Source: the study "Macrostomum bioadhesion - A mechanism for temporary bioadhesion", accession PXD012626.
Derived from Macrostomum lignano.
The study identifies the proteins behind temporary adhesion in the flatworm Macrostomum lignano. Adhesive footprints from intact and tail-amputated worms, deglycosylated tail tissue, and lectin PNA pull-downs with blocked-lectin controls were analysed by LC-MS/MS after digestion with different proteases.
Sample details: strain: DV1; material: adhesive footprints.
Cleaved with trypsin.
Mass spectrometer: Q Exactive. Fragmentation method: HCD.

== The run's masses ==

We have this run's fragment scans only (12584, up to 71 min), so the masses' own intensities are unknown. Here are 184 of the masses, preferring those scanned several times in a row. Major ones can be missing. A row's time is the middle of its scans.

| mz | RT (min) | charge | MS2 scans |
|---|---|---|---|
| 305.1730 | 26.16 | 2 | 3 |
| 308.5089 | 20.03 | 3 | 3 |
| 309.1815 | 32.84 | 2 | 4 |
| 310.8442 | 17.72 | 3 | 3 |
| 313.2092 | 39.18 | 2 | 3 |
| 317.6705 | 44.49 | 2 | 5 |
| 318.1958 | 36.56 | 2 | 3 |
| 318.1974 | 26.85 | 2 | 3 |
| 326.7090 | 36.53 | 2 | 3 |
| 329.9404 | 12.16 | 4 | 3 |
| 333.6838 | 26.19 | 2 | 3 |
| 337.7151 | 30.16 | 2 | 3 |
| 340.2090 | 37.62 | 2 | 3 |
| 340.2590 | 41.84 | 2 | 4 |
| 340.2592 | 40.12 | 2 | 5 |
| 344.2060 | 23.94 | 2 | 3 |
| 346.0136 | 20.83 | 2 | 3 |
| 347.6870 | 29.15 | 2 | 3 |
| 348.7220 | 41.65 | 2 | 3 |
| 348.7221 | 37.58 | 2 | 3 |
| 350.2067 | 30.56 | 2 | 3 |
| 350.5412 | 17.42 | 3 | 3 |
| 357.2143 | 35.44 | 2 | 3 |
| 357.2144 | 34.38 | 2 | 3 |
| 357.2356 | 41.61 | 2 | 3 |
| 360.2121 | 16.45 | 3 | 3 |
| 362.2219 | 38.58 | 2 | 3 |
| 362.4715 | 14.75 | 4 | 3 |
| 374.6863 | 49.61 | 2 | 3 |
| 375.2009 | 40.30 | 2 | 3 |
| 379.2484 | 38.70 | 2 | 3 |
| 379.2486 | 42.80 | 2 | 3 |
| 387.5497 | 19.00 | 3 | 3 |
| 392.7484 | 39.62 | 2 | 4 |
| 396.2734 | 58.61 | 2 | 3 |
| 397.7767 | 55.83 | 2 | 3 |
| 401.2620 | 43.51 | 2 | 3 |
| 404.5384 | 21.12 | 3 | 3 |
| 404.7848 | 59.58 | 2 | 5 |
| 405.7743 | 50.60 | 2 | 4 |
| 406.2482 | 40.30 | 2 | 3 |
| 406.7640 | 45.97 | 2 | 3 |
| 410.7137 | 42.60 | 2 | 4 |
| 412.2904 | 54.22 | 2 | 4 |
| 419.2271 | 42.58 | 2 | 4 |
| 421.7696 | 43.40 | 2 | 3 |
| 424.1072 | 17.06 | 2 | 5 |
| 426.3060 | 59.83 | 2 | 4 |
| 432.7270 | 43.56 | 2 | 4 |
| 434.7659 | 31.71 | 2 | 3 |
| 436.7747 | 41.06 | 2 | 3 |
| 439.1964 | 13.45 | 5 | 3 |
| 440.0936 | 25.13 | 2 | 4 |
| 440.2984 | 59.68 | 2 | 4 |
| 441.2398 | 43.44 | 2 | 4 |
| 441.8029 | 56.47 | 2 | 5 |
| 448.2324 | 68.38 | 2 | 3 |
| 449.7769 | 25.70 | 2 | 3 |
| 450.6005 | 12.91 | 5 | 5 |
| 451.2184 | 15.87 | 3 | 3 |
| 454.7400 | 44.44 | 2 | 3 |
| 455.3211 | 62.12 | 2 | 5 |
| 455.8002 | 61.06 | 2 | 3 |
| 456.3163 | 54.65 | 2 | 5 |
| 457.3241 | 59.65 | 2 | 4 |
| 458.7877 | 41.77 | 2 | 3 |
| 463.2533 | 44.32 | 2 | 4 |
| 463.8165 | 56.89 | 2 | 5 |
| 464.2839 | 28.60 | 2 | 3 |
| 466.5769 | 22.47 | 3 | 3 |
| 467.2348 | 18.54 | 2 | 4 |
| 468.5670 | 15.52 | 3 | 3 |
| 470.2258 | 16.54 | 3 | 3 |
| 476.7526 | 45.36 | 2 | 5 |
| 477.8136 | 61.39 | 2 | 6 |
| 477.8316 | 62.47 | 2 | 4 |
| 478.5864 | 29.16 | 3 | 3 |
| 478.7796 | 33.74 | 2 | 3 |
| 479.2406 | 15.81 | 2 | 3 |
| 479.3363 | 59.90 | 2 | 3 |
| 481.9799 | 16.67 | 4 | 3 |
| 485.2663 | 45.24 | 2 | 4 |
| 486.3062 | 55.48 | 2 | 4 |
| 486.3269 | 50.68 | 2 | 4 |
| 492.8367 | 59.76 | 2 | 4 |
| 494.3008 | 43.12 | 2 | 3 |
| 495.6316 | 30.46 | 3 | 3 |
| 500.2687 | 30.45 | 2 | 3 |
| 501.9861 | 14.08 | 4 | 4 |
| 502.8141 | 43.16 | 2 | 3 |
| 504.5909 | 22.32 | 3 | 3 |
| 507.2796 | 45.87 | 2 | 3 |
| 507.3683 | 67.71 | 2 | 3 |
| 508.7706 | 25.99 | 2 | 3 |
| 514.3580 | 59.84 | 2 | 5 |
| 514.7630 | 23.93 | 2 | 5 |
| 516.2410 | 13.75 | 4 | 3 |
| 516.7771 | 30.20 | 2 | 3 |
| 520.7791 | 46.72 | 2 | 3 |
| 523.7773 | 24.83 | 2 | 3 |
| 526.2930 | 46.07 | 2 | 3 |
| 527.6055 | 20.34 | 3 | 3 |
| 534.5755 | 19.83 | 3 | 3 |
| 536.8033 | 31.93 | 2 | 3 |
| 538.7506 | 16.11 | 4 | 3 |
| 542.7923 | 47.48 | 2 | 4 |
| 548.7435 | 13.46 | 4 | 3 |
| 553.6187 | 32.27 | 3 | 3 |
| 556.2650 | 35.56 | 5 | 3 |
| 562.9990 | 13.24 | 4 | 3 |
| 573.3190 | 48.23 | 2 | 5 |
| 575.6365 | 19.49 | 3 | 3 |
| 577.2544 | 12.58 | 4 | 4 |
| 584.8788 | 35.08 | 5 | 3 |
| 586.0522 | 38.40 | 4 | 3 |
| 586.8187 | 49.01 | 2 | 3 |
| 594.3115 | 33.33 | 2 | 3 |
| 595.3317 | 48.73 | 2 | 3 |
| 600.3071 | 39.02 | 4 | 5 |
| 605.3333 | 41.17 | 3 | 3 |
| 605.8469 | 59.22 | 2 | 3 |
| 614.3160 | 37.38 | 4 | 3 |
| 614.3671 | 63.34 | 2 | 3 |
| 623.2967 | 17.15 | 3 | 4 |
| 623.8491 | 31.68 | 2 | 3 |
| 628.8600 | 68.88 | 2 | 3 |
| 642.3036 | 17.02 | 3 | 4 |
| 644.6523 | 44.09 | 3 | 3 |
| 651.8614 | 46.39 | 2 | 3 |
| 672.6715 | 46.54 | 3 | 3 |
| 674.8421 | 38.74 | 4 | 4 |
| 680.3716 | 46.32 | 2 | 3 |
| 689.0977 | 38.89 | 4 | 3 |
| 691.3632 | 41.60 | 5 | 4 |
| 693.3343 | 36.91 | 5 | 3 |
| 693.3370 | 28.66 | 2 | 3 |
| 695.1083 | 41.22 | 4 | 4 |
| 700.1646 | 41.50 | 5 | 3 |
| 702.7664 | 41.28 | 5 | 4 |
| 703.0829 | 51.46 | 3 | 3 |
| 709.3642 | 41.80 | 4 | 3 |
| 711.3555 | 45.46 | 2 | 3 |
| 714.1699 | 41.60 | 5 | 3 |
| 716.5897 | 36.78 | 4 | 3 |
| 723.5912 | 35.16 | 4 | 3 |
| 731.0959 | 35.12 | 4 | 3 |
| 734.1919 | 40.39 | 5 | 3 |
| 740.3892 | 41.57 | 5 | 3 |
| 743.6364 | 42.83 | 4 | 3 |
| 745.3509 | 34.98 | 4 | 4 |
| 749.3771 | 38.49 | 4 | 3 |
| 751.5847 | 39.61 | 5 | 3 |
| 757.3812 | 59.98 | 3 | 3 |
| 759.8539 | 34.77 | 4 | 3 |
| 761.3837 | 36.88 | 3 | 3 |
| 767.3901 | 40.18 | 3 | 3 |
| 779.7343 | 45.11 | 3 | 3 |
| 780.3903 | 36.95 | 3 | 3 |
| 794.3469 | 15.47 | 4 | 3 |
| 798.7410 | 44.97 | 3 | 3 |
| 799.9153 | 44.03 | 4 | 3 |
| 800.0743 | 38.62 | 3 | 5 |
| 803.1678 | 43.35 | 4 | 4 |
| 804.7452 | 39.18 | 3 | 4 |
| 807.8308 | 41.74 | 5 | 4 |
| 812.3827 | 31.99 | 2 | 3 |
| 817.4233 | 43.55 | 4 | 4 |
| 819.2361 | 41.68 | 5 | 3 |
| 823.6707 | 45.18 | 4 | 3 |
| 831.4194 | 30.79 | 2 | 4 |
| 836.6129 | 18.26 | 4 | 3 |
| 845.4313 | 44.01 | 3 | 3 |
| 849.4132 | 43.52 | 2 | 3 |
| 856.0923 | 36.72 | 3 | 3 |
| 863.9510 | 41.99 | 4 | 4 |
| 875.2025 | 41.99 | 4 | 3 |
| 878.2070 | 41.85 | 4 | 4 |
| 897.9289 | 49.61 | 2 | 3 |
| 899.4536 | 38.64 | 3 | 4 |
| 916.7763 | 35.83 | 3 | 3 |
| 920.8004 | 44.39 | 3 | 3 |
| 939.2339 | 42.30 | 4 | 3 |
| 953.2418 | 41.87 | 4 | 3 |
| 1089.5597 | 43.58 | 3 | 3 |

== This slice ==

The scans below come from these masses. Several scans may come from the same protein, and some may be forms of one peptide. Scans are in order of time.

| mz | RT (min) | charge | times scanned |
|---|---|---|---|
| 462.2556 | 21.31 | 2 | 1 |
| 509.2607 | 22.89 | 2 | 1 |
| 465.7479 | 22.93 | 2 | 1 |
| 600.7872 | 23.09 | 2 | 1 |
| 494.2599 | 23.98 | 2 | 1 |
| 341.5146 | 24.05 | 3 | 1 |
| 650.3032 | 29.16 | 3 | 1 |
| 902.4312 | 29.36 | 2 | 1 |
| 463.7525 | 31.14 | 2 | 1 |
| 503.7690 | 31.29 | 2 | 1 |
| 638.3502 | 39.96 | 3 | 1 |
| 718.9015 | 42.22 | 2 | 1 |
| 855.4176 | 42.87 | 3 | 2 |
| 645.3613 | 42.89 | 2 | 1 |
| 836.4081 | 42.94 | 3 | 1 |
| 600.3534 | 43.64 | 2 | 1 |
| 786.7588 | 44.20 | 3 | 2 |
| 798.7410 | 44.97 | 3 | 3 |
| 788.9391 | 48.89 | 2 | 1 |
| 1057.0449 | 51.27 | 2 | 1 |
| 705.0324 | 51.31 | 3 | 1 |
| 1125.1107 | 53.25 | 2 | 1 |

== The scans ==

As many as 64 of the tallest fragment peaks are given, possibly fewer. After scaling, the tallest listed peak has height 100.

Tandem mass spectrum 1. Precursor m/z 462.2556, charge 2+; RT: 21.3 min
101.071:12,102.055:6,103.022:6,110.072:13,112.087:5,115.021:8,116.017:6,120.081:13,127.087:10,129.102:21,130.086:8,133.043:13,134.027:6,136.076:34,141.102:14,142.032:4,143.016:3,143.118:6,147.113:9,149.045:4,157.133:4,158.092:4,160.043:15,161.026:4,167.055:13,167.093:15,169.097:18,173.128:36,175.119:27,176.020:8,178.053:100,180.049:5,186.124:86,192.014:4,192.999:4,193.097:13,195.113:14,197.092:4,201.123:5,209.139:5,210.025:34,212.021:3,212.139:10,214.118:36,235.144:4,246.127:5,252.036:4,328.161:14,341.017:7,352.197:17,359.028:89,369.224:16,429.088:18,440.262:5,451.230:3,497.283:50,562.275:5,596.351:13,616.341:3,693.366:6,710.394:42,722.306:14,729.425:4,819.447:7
Fragment annotation:
112.087,imm R-NH3
158.092,y1-NH3
175.119,y1
186.124,a2
197.092,b2-NH3
214.118,b2
328.161,b3
352.197,y3-NH3
369.224,y3
440.262,y4
497.283,y5
596.351,y6
693.366,y7-NH3
710.394,y7
Call: NVNVGAPPR, probability 99%
Source protein: Parkin coregulated gene protein (A0A1I8HRC5)

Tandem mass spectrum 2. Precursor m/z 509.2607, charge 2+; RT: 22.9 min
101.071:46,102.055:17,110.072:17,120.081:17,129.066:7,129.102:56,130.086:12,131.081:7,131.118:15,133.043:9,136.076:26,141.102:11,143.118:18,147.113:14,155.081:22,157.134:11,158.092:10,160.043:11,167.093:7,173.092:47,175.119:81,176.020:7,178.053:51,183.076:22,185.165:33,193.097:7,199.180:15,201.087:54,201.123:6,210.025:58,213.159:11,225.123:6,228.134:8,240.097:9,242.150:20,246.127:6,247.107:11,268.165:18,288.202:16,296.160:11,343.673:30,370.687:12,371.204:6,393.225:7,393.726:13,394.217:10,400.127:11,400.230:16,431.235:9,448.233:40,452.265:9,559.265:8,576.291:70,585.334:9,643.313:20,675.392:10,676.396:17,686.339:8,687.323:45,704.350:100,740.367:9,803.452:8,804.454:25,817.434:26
Fragment annotation:
101.071,imm Q
102.055,a1
133.043,imm C(cam)
158.092,y1-NH3
173.092,a2
175.119,y1
183.076,b2-H2O
201.087,b2
242.150,internal-IQ
288.202,y2
296.160,b3-H2O
448.233,y3
559.265,y4-NH3
576.291,y4
687.323,y5-NH3
704.350,y5
817.434,y6
Call: EAIQQC[Carbamidomethyl]IR, probability 99%
Source protein: ATP synthase subunit b (A0A1I8IAH4)

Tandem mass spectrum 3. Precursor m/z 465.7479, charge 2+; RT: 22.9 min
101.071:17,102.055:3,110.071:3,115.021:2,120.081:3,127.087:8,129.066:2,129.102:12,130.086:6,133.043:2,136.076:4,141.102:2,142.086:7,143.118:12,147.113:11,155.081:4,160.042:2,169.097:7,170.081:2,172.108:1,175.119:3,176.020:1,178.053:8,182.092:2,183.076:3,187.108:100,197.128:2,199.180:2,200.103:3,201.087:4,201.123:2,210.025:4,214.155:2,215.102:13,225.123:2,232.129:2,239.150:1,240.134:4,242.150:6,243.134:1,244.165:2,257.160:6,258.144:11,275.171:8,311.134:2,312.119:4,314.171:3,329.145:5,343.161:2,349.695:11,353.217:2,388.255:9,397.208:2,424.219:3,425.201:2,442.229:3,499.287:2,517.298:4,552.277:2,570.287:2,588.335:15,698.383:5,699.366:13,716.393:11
Fragment annotation:
101.071,imm Q
102.055,imm E
129.102,y1-H2O
130.086,y1-NH3
147.113,y1
172.108,internal-QA-CO
183.076,internal-AE-H2O
187.108,a2
200.103,internal-QA
201.087,internal-AE
214.155,internal-LQ-CO
215.102,b2
225.123,internal-EL-H2O
242.150,internal-LQ
243.134,internal-EL
257.160,y2-H2O
258.144,y2-NH3
275.171,y2
311.134,internal-QAE-H2O
314.171,internal-AEL
329.145,internal-QAE
343.161,b3
349.695,y6-H2O 2+
388.255,y3
442.229,internal-QAEL
499.287,y4-H2O
517.298,y4
588.335,y5
698.383,y6-H2O
699.366,y6-NH3
716.393,y6
Call: DVQAELQK, probability 99%
Source protein: Calmodulin (A0A1I8HMP7)

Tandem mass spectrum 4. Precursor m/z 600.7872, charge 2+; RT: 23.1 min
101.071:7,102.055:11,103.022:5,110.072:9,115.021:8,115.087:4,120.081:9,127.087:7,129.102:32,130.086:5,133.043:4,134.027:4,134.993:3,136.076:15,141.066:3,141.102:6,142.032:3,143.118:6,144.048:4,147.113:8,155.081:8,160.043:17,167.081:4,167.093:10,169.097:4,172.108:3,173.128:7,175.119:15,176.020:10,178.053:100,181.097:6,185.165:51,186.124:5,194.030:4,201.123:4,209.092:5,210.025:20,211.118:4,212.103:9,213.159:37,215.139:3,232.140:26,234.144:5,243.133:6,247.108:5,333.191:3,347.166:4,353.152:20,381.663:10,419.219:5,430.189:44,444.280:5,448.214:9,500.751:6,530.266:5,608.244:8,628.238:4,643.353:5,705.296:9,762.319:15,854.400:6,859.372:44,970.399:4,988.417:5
Fragment annotation:
102.055,imm E
127.087,internal-PG-CO
133.043,imm C(cam)
155.081,internal-PG
175.119,y1
185.165,a2
213.159,b2
215.139,internal-LE-CO
232.140,y2
243.133,internal-LE
347.166,y3
353.152,y6 2+
381.663,y7 2+
430.189,y8 2+
448.214,y4
608.244,y5
628.238,internal-PGPC[Carbamidomethyl]TD
705.296,y6
762.319,y7
854.400,b8
859.372,y8
970.399,y9-H2O
988.417,y9
Call: VLEPGPC[Carbamidomethyl]TDGR, probability 99%
Source protein: SUEL-type lectin domain-containing protein (BOX15_Mlig001823g1, A0A267F0C0)

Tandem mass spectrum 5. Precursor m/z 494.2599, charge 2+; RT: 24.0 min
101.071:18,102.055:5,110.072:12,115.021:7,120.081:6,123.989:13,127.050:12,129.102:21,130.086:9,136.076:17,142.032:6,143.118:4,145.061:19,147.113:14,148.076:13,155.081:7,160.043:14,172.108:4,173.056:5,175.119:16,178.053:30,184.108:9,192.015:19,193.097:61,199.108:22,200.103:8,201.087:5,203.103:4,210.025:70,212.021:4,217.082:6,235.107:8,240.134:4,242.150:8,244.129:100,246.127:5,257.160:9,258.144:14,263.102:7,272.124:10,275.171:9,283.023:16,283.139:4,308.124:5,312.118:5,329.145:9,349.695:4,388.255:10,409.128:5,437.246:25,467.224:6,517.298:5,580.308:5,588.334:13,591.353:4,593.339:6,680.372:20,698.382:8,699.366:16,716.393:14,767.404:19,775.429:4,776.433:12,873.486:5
Relative to scan 3, the neutral mass is about 57.02 Da heavier. Recurring here: scan 3's y1, y2, y3, y4, y5 and y6. Moved by the same mass: that scan's b2 to 272.124.
Fragment annotation:
101.071,imm Q
102.055,imm E
129.102,y1-H2O
130.086,y1-NH3
145.061,a1
147.113,y1
173.056,b1
244.129,a2
257.160,y2-H2O
258.144,y2-NH3
272.124,b2
275.171,y2
329.145,internal-QAE
349.695,y6-H2O 2+
388.255,y3
517.298,y4
588.334,y5
698.382,y6-H2O
699.366,y6-NH3
716.393,y6
Call: [Carbamidomethyl]-DVQAELQK, probability 85%
Source protein: Calmodulin (A0A1I8HMP7)

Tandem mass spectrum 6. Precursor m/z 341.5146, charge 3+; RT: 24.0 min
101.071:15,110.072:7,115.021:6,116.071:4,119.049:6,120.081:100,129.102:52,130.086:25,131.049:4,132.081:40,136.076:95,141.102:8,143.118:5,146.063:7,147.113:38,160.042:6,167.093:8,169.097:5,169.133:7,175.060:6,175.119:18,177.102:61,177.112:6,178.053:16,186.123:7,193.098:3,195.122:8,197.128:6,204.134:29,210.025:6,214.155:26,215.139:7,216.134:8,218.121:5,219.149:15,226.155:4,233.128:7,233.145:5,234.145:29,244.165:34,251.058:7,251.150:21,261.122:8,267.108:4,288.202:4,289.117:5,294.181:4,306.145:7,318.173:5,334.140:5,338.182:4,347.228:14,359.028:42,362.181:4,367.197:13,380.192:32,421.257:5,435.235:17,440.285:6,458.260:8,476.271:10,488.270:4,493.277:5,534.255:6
Fragment annotation:
110.072,imm H
129.102,y1-H2O
130.086,y1-NH3
136.076,imm Y
147.113,y1
186.123,y2-H2O
204.134,y2
251.150,b2
362.181,b3-H2O
367.197,y3
380.192,b3
493.277,b4
Call: LHEIYYGK, probability 99%
Source protein: ATP synthase subunit b (A0A1I8IAH4)

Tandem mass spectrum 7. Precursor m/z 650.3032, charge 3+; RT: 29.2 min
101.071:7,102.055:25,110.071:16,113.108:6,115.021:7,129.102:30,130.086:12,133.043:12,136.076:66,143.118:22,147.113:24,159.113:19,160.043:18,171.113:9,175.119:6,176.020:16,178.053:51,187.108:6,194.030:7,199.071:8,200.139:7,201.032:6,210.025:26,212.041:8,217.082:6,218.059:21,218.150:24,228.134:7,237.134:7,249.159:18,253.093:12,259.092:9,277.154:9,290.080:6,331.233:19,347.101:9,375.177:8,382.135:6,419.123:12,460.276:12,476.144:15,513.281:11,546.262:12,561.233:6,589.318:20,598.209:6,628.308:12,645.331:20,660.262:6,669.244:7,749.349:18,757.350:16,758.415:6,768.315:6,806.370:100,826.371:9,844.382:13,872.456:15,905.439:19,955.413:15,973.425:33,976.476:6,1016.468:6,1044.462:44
Fragment annotation:
102.055,imm E
110.071,imm H
129.102,y1-H2O
130.086,y1-NH3
133.043,imm C(cam)
136.076,imm Y
143.118,internal-AV-CO
147.113,y1
171.113,internal-AV
199.071,internal-ES-H2O
200.139,y2-H2O
217.082,internal-ES
218.059,internal-GC[Carbamidomethyl]
218.150,y2
228.134,internal-AVG
237.134,internal-VH
249.159,a2
253.093,internal-HD
259.092,internal-EE
277.154,b2
290.080,internal-C[Carbamidomethyl]E
331.233,y3
347.101,internal-GC[Carbamidomethyl]E
375.177,y6 2+
382.135,internal-HDE
419.123,internal-C[Carbamidomethyl]EE
460.276,y4
476.144,internal-GC[Carbamidomethyl]EE
513.281,b4
589.318,y5
628.308,b5
749.349,y6
757.350,b6
806.370,y7
826.371,b7-H2O
844.382,b7
905.439,y8
955.413,b8-H2O
973.425,b8
976.476,y9
1016.468,a9
1044.462,b9
Call: YLVHDESEAVGC[Carbamidomethyl]EELAK, probability 99%
Source protein: Calmodulin (A0A1I8HMP7)

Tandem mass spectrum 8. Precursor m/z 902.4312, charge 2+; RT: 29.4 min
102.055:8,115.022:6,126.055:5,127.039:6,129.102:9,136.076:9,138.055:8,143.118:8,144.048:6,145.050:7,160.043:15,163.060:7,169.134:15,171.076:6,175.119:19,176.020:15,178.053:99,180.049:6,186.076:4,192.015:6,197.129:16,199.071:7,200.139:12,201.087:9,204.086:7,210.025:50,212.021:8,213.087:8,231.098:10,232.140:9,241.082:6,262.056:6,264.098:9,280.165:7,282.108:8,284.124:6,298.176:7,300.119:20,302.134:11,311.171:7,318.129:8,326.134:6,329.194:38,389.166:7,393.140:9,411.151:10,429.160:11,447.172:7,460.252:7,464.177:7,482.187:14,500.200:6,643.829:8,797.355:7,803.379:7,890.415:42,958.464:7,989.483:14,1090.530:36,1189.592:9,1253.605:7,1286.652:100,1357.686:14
Fragment annotation:
102.055,a1
169.134,internal-PV-CO
175.119,y1
197.129,internal-PV
199.071,b2-H2O
201.087,internal-EA
213.087,internal-TE-H2O
231.098,internal-TE
232.140,y2
280.165,internal-PVT-H2O
284.124,internal-TEA-H2O
298.176,internal-PVT
300.119,b3-H2O
302.134,internal-TEA
318.129,b3
329.194,y3
389.166,internal-STEA
429.160,b4-H2O
447.172,b4
500.200,b5-H2O
643.829,y12 2+
803.379,y7
890.415,y8
989.483,y9
1090.530,y10
1189.592,y11
1286.652,y12
1357.686,y13
Call: ESTEAPVTVSC[Carbamidomethyl]SNLPGR, probability 99%
Source protein: Uncharacterized protein (BOX15_Mlig001761g3, A0A267GF15)

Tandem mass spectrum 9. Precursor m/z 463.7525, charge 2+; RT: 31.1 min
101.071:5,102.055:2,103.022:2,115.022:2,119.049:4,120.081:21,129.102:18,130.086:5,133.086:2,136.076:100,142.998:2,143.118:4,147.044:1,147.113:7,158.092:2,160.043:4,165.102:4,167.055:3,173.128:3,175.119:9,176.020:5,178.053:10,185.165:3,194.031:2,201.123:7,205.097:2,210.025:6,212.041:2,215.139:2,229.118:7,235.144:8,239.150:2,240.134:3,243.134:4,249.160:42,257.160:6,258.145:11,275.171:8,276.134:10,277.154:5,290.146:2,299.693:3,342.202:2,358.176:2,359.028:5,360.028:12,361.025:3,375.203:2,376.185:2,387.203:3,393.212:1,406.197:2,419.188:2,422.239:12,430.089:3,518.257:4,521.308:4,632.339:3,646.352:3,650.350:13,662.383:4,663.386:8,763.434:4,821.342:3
Fragment annotation:
101.071,imm Q
102.055,imm E
120.081,imm F
129.102,y1-H2O
130.086,y1-NH3
136.076,imm Y
147.113,y1
201.123,internal-EV-CO
215.139,internal-IE-CO
229.118,internal-EV
243.134,internal-IE
249.160,a2
257.160,y2-H2O
258.145,y2-NH3
275.171,y2
276.134,internal-FQ
277.154,b2
342.202,internal-IEV
358.176,internal-EVF-H2O
375.203,internal-VFQ
376.185,internal-EVF
406.197,b3
422.239,y3
521.308,y4
632.339,y5-H2O
650.350,y5
763.434,y6
Call: YIEVFQK, probability 99%
Source protein: Calmodulin (A0A1I8HMP7)

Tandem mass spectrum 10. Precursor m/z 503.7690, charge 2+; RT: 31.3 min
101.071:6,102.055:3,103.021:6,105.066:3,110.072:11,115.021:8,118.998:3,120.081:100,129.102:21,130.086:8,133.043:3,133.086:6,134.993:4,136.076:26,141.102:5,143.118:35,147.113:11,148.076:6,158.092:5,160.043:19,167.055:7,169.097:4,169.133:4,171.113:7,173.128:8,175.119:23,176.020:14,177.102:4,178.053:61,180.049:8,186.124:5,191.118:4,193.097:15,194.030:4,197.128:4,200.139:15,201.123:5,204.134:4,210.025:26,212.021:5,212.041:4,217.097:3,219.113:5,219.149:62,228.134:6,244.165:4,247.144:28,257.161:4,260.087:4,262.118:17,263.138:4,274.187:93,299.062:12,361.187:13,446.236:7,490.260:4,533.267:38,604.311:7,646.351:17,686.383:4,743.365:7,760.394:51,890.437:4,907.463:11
Fragment annotation:
120.081,imm F
158.092,y1-NH3
173.128,internal-IS-CO
175.119,y1
200.139,internal-NI-CO
201.123,internal-IS
219.149,a2
228.134,internal-NI
247.144,b2
257.161,y2-NH3
260.087,internal-SGD
262.118,internal-FN
274.187,y2
361.187,b3
446.236,y4
533.267,y5
646.351,y6
743.365,y7-NH3
760.394,y7
890.437,y8-NH3
907.463,y8
Call: VFNISGDVR, probability 99%
Source protein: NAC-A/B domain-containing protein (A0A1I8H889)

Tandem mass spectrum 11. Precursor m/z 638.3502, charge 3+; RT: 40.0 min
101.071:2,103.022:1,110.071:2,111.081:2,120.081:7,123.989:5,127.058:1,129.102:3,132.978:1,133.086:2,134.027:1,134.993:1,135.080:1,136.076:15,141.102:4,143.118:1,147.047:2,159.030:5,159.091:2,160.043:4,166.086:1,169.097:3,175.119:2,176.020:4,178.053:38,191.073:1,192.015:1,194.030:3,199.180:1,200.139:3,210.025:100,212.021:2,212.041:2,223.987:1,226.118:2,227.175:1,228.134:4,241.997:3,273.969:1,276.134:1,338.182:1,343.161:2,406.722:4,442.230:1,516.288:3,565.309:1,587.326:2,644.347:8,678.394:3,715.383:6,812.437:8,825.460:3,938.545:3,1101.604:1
Fragment annotation:
101.071,imm Q
110.071,imm H
120.081,imm F
136.076,imm Y
175.119,y1
200.139,a2
226.118,internal-PAG
228.134,b2
338.182,internal-LSH
406.722,y9 2+
516.288,y5
565.309,b5
587.326,y6
644.347,y7
678.394,b6
715.383,y8
812.437,y9
825.460,b7
938.545,b8
1101.604,b9
Call: VQLSHLFLYPAGAGQVGR, probability 99%
Source protein: Translocon-associated protein subunit alpha (A0A1I8IMW4)

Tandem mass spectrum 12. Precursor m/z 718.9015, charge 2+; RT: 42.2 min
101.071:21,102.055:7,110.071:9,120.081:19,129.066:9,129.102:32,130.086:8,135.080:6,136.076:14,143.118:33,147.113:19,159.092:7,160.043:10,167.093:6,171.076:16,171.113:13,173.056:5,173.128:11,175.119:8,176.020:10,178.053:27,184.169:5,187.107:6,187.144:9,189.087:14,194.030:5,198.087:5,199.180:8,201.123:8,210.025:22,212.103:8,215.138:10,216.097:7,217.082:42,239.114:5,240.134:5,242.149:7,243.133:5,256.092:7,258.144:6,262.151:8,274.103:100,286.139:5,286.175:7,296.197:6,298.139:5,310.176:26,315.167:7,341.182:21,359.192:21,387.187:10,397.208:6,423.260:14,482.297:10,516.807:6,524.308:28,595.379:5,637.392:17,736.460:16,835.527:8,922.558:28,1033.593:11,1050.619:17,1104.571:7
Fragment annotation:
101.071,imm Q
129.102,y1-H2O
130.086,y1-NH3
136.076,imm Y
143.118,internal-GL-CO
147.113,y1
171.113,internal-GL
173.056,internal-DG
187.107,internal-SV
187.144,internal-IT-CO
189.087,a2
198.087,internal-QS-H2O
215.138,internal-IT
216.097,internal-QS
217.082,b2
242.149,internal-LQ
256.092,b3-H2O
274.103,b3
286.139,internal-DGL
286.175,internal-SVV
310.176,y2
315.167,internal-QSV
359.192,a4
387.187,b4
423.260,y3
516.807,y9-H2O 2+
524.308,y4
637.392,y5
736.460,y6
835.527,y7
922.558,y8
1033.593,y9-NH3
1050.619,y9
Call: TDGLQSVVITLYK, probability 99%
Source protein: SUEL-type lectin domain-containing protein (BOX15_Mlig001823g1, A0A267F0C0)

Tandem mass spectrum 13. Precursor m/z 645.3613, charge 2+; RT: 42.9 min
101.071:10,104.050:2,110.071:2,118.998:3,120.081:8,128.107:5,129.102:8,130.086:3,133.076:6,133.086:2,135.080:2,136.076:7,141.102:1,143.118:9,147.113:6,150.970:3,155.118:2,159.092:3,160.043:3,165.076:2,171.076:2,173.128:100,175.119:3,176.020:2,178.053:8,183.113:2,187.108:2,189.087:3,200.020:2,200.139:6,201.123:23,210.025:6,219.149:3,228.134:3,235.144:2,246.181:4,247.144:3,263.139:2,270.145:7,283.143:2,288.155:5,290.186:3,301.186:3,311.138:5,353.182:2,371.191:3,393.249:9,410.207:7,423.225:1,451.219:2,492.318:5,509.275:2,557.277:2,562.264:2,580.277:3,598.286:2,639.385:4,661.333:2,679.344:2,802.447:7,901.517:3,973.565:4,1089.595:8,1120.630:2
Fragment annotation:
120.081,imm F
129.102,y1-H2O
130.086,y1-NH3
136.076,imm Y
147.113,y1
171.076,internal-ST-H2O
173.128,a2
183.113,b2-H2O
187.108,internal-VS
189.087,internal-ST
201.123,b2
219.149,internal-FV-CO
235.144,internal-VY-CO
246.181,y2
247.144,internal-FV
263.139,internal-VY
270.145,b3-H2O
283.143,internal-YF-CO
288.155,b3
311.138,internal-YF
371.191,b4-H2O
393.249,y3
410.207,internal-VYF
451.219,internal-STVY
492.318,y4
509.275,internal-VYFV
557.277,internal-YFVF
639.385,y5
802.447,y6
901.517,y7
1089.595,y9
Call: TVSTVYFVFVK, probability 99%
Source protein: SUEL-type lectin domain-containing protein (BOX15_Mlig001823g1, A0A267F0C0)

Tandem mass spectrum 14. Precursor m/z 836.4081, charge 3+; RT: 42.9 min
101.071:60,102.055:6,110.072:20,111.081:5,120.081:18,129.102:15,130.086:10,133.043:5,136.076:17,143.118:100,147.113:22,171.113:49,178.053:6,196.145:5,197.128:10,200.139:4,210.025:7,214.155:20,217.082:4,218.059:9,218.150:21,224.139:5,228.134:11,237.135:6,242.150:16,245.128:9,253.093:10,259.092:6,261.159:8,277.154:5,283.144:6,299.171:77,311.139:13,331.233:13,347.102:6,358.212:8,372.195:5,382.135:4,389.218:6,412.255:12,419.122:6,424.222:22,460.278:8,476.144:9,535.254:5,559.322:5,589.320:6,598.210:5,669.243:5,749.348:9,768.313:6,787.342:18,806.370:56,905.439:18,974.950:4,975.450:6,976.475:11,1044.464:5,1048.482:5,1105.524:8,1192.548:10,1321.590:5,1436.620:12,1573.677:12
Relative to scan 7, this peptide measures about 558.31 Da heavier. Recurring here: scan 7's y2, y3, y4, y5, y6, y7, y8 and y9.
Fragment annotation:
101.071,imm Q
102.055,imm E
110.072,imm H
120.081,imm F
129.102,y1-H2O
130.086,y1-NH3
133.043,imm C(cam)
136.076,imm Y
143.118,a2
147.113,y1
171.113,b2
200.139,y2-H2O
214.155,internal-QL-CO
217.082,internal-ES
218.059,internal-GC[Carbamidomethyl]
218.150,y2
228.134,internal-VQ
237.135,internal-VH
242.150,internal-QL
253.093,internal-HD
259.092,internal-EE
261.159,internal-LF
277.154,internal-YL
283.144,internal-FY-CO
299.171,b3
311.139,internal-FY
331.233,y3
347.102,internal-GC[Carbamidomethyl]E
382.135,internal-HDE
389.218,internal-QLF
412.255,b4
419.122,internal-C[Carbamidomethyl]EE
424.222,internal-LFY
460.278,y4
476.144,internal-GC[Carbamidomethyl]EE
559.322,b5
589.320,y5
749.348,y6
787.342,y14 2+
806.370,y7
905.439,y8
974.950,y17 2+
975.450,y17 2+ isotope
976.475,y9
1048.482,y18 2+
1105.524,y10
1192.548,y11
1321.590,y12
1436.620,y13
1573.677,y14
Call: AVQLFYLVHDESEAVGC[Carbamidomethyl]EELAK, probability 99%
Source protein: Calmodulin (A0A1I8HMP7)

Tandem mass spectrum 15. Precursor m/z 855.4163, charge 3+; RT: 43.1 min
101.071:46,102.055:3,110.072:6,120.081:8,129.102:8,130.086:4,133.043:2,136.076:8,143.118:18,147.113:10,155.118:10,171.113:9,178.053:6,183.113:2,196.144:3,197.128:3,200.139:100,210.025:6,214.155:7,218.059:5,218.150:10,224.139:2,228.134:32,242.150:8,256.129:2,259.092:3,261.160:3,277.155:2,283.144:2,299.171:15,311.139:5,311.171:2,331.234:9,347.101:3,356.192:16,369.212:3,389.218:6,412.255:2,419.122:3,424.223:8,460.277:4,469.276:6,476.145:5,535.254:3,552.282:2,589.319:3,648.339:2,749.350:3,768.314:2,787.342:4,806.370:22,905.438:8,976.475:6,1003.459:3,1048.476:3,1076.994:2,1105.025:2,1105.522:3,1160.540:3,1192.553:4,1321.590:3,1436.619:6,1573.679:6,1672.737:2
Fragment annotation: nothing assigned
Call: no peptide assigned

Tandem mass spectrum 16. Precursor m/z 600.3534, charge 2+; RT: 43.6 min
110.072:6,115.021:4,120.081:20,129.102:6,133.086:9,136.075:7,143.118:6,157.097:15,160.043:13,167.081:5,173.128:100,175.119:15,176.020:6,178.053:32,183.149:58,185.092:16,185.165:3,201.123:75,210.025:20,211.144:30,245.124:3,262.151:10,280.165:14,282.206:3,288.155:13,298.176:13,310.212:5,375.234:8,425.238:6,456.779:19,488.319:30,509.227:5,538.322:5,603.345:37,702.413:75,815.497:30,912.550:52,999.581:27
Fragment annotation:
157.097,internal-SP-CO
167.081,internal-SP-H2O
173.128,a2
175.119,y1
183.149,internal-PI-CO
185.092,internal-SP
201.123,b2
211.144,internal-PI
245.124,y2-NH3
262.151,y2
280.165,internal-LSP-H2O
288.155,b3
298.176,internal-LSP
310.212,internal-PIV
375.234,y3
425.238,internal-PIVD
456.779,y8 2+
488.319,y4
538.322,internal-PIVDL
603.345,y5
702.413,y6
815.497,y7
912.550,y8
999.581,y9
Call: SLSPIVDLISR, probability 99%
Source protein: BTB domain-containing protein (BOX15_Mlig013387g1, A0A267F938)

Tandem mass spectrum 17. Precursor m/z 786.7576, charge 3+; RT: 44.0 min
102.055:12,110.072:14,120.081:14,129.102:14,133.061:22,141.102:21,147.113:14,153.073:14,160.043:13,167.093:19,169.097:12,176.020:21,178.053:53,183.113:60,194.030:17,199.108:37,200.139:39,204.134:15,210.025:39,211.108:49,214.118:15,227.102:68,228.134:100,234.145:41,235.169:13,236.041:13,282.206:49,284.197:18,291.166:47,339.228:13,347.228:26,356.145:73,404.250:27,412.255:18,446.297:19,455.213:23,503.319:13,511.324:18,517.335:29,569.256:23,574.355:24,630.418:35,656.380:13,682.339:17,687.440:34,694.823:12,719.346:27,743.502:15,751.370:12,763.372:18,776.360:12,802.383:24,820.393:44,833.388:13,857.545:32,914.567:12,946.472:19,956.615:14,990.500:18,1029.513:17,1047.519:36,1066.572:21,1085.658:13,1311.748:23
Fragment annotation:
102.055,imm E
110.072,imm H
129.102,y1-H2O
147.113,y1
200.139,a2
211.108,b2-NH3
228.134,b2
234.145,y2
284.197,internal-LAV
347.228,y3
356.145,internal-PEE
412.255,internal-NILA
446.297,y4
455.213,internal-PEEV
517.335,y5
569.256,internal-PEEVN
630.418,y6
656.380,y12 2+
682.339,internal-PEEVNI
719.346,b6
743.502,y7
751.370,b13 2+
833.388,b7
857.545,y8
946.472,b8
956.615,y9
1029.513,b9-H2O
1047.519,b9
1085.658,y10
1311.748,y12
Call: LNPAEH[Carbamidomethyl]NLTPEEVNILAVISK, probability 65%; alternatively LNPAE[Carbamidomethyl]HNLTPEEVNILAVISK, probability 5%
The fragments leave the site open.
Source protein: Calmodulin (A0A1I8HMP7), if the peptide is right

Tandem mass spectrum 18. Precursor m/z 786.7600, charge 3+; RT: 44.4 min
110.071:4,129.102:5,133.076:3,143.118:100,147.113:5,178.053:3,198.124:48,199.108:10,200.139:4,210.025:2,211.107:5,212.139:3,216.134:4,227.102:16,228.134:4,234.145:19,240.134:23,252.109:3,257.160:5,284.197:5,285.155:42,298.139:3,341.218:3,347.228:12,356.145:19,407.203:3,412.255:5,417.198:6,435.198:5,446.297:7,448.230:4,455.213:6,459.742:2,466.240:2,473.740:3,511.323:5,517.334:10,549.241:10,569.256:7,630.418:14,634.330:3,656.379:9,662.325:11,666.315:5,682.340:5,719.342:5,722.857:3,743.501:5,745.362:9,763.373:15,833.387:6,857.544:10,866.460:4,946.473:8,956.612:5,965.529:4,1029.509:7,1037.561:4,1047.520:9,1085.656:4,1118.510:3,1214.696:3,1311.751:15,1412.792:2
Fragment annotation:
110.071,imm H
129.102,y1-H2O
143.118,a1
147.113,y1
199.108,internal-TP
200.139,internal-NL-CO
216.134,y2-H2O
227.102,internal-PE
228.134,internal-NL
234.145,y2
252.109,internal-HN
257.160,a2
284.197,internal-LAV
285.155,b2
298.139,internal-PAE
341.218,internal-NIL
347.228,y3
356.145,internal-PEE
412.255,internal-NILA
417.198,b7 2+
435.198,internal-PAEH
446.297,y4
455.213,internal-PEEV
466.240,internal-HNLT
473.740,b8 2+
517.334,y5
549.241,internal-PAEHN
569.256,internal-PEEVN
630.418,y6
656.379,y12 2+
662.325,internal-PAEHNL
682.340,internal-PEEVNI
719.342,b6
743.501,y7
833.387,b7
857.544,y8
946.473,b8
956.612,y9
1029.509,b9-H2O
1037.561,y19 2+
1047.520,b9
1085.656,y10
1214.696,y11
1311.751,y12
1412.792,y13
Call: [Carbamidomethyl]-LNPAEHNLTPEEVNILAVISK, probability 65%; alternatively LNPAEH[Carbamidomethyl]NLTPEEVNILAVISK, probability 5%
The fragments leave the site open.
Source protein: Calmodulin (A0A1I8HMP7), if the peptide is right

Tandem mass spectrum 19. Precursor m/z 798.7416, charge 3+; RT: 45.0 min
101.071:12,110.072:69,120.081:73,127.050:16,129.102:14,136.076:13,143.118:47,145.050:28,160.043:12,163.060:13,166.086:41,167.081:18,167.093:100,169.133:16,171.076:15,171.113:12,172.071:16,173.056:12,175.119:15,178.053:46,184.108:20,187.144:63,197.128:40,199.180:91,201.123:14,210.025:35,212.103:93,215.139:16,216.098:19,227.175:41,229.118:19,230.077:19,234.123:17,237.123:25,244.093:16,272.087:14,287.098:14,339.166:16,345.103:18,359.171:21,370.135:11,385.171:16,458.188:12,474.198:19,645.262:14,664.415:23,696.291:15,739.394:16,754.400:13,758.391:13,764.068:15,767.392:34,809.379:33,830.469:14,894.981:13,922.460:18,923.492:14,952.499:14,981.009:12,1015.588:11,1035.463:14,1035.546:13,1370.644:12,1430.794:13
Fragment annotation: nothing assigned
Call: no reliable match

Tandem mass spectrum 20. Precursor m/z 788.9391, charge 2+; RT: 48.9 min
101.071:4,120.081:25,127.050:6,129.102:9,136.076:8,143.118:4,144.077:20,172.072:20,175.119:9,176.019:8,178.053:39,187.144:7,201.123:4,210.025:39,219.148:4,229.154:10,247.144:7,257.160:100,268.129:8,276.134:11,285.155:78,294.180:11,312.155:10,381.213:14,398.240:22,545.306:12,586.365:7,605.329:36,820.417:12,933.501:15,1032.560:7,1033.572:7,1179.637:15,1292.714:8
Fragment annotation:
101.071,imm Q
120.081,imm F
129.102,y1-H2O
144.077,a1
172.072,b1
201.123,internal-IS
219.148,internal-FV-CO
247.144,internal-FV
257.160,a2
268.129,b2-NH3
285.155,b2
294.180,y2
312.155,internal-PDV
381.213,b3-NH3
398.240,b3
545.306,b4
605.329,y5
820.417,y7
933.501,y8
1032.560,y9
1033.572,y9 isotope
1179.637,y10
1292.714,y11
Call: [Carbamidomethyl]-NLLFVISQPDVFK, probability 75%
Source protein: NAC-A/B domain-containing protein (A0A1I8H889), if the peptide is right

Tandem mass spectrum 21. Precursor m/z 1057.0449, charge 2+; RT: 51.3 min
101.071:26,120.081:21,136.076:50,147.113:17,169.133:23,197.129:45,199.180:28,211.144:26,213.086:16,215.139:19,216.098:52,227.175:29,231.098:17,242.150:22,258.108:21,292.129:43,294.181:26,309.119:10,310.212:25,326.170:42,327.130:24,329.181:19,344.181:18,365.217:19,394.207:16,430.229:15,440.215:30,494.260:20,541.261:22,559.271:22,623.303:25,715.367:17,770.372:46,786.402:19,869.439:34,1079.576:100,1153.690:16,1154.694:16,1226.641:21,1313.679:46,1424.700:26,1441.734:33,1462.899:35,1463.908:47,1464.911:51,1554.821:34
Fragment annotation:
101.071,imm Q
120.081,imm F
147.113,y1
197.129,b2-H2O
211.144,internal-PI
213.086,internal-TE-H2O
215.139,b2
216.098,internal-SQ
231.098,internal-TE
242.150,internal-QL
294.181,y2
310.212,internal-PIV
326.170,b3-H2O
329.181,internal-SQL
344.181,b3
365.217,y3
494.260,y4
541.261,b5-H2O
559.271,b5
623.303,y5
715.367,internal-PIVFEE
770.372,y6
869.439,y7
1079.576,y9
1226.641,y10
1313.679,y11
1424.700,y12-NH3
1441.734,y12
1554.821,y13
Call: LTESQLQSFPIVFEEAFK, probability 99%
Source protein: ATP synthase subunit b (A0A1I8IAH4)

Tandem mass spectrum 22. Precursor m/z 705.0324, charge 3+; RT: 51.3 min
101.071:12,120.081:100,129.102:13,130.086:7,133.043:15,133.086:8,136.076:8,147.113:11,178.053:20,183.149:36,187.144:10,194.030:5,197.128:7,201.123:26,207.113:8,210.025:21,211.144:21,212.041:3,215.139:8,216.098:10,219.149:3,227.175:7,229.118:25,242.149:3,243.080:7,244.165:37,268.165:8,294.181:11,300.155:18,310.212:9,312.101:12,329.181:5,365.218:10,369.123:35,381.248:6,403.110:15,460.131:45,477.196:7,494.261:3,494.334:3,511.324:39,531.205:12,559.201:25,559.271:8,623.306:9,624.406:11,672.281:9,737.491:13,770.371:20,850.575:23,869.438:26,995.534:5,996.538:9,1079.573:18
The same neutral mass as scan 21, in a different charge state and at about the same time. Shared peaks include that scan's y1, y2, y3, y4, y5, y6, y7 and y9.
Fragment annotation:
101.071,imm Q
120.081,imm F
129.102,y1-H2O
130.086,y1-NH3
147.113,y1
187.144,a2
197.128,b2-H2O
215.139,b2
294.181,y2
310.212,internal-PIV
329.181,internal-SQL
365.218,y3
477.196,internal-FEEA
494.261,y4
559.271,b5
623.306,y5
770.371,y6
869.438,y7
1079.573,y9
Call: LTESQLQSFPIVFEEAFK, probability 99%
Source protein: ATP synthase subunit b (A0A1I8IAH4)

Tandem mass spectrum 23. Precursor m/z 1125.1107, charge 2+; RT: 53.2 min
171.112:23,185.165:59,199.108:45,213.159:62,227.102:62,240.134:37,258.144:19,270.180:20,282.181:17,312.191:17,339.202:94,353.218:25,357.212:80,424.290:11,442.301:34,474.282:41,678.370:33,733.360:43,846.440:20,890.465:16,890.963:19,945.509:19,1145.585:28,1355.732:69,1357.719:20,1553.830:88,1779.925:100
Fragment annotation:
171.112,internal-IG
185.165,a2
199.108,internal-PT
213.159,b2
227.102,internal-PE
240.134,internal-IGS-H2O
258.144,internal-IGS
270.180,b3
282.181,internal-PLA
312.191,internal-TPL
339.202,b4-H2O
357.212,b4
474.282,y3
678.370,y12 2+
733.360,y6
846.440,y7
890.465,y16 2+
890.963,y16 2+ isotope
945.509,y8
1145.585,y10
1355.732,y12
1553.830,y14
1779.925,y16
Call: VIGSLPEPTPLAEVISGDWIR, probability 99%
Source protein: BTB domain-containing protein (BOX15_Mlig013387g1, A0A267F938)

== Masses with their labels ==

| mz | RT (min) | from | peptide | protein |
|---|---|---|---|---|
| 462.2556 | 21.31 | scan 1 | NVNVGAPPR | Parkin coregulated gene protein (A0A1I8HRC5) |
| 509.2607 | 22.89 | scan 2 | EAIQQC[Carbamidomethyl]IR | ATP synthase subunit b (A0A1I8IAH4) |
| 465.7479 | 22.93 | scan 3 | DVQAELQK | Calmodulin (A0A1I8HMP7) |
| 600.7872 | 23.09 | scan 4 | VLEPGPC[Carbamidomethyl]TDGR | SUEL-type lectin domain-containing protein (A0A267F0C0) |
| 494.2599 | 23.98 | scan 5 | [Carbamidomethyl]-DVQAELQK | Calmodulin (A0A1I8HMP7) |
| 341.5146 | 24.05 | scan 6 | LHEIYYGK | ATP synthase subunit b (A0A1I8IAH4) |
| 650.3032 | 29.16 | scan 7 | YLVHDESEAVGC[Carbamidomethyl]EELAK | Calmodulin (A0A1I8HMP7) |
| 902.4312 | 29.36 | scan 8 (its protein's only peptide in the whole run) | ESTEAPVTVSC[Carbamidomethyl]SNLPGR | Uncharacterized protein (A0A267GF15) (rests on one peptide) |
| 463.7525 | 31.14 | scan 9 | YIEVFQK | Calmodulin (A0A1I8HMP7) |
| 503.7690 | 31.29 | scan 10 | VFNISGDVR | NAC-A/B domain-containing protein (A0A1I8H889) |
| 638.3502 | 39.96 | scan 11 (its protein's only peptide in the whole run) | VQLSHLFLYPAGAGQVGR | Translocon-associated protein subunit alpha (A0A1I8IMW4) (rests on one peptide) |
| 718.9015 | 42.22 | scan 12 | TDGLQSVVITLYK | SUEL-type lectin domain-containing protein (A0A267F0C0) |
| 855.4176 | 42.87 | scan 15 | unknown | - |
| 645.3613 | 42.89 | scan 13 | TVSTVYFVFVK | SUEL-type lectin domain-containing protein (A0A267F0C0) |
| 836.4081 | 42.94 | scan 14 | AVQLFYLVHDESEAVGC[Carbamidomethyl]EELAK | Calmodulin (A0A1I8HMP7) |
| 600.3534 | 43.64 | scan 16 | SLSPIVDLISR | BTB domain-containing protein (A0A267F938) |
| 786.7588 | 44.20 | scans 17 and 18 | LNPAEH[Carbamidomethyl]NLTPEEVNILAVISK (uncertain) | Calmodulin (A0A1I8HMP7), if the peptide is right |
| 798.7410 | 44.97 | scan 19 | unknown | - |
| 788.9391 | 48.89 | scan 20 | [Carbamidomethyl]-NLLFVISQPDVFK (uncertain) | NAC-A/B domain-containing protein (A0A1I8H889), if the peptide is right |
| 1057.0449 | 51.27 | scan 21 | LTESQLQSFPIVFEEAFK | ATP synthase subunit b (A0A1I8IAH4) |
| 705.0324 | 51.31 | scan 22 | LTESQLQSFPIVFEEAFK | ATP synthase subunit b (A0A1I8IAH4) |
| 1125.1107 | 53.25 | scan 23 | VIGSLPEPTPLAEVISGDWIR | BTB domain-containing protein (A0A267F938) |

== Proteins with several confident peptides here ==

- Scans 2, 6, 21 and 22: 3 peptides of ATP synthase subunit b (A0A1I8IAH4). These scans cover residues 226-233, 351-368 and 434-441 of its 451 residues.
- Scans 3, 5, 7, 9 and 14: 4 peptides of Calmodulin (A0A1I8HMP7). These scans cover residues 6-12, 84-105 and 144-151 of its 309 residues. Scans 17 and 18 may belong here too.
- Scans 4, 12 and 13: 3 peptides of SUEL-type lectin domain-containing protein (BOX15_Mlig001823g1, A0A267F0C0). These scans cover residues 47-59, 311-321 and 608-618 of its 833 residues.
- Scans 16 and 23: 2 peptides of BTB domain-containing protein (BOX15_Mlig013387g1, A0A267F938). These scans cover residues 122-132 and 309-329 of its 600 residues.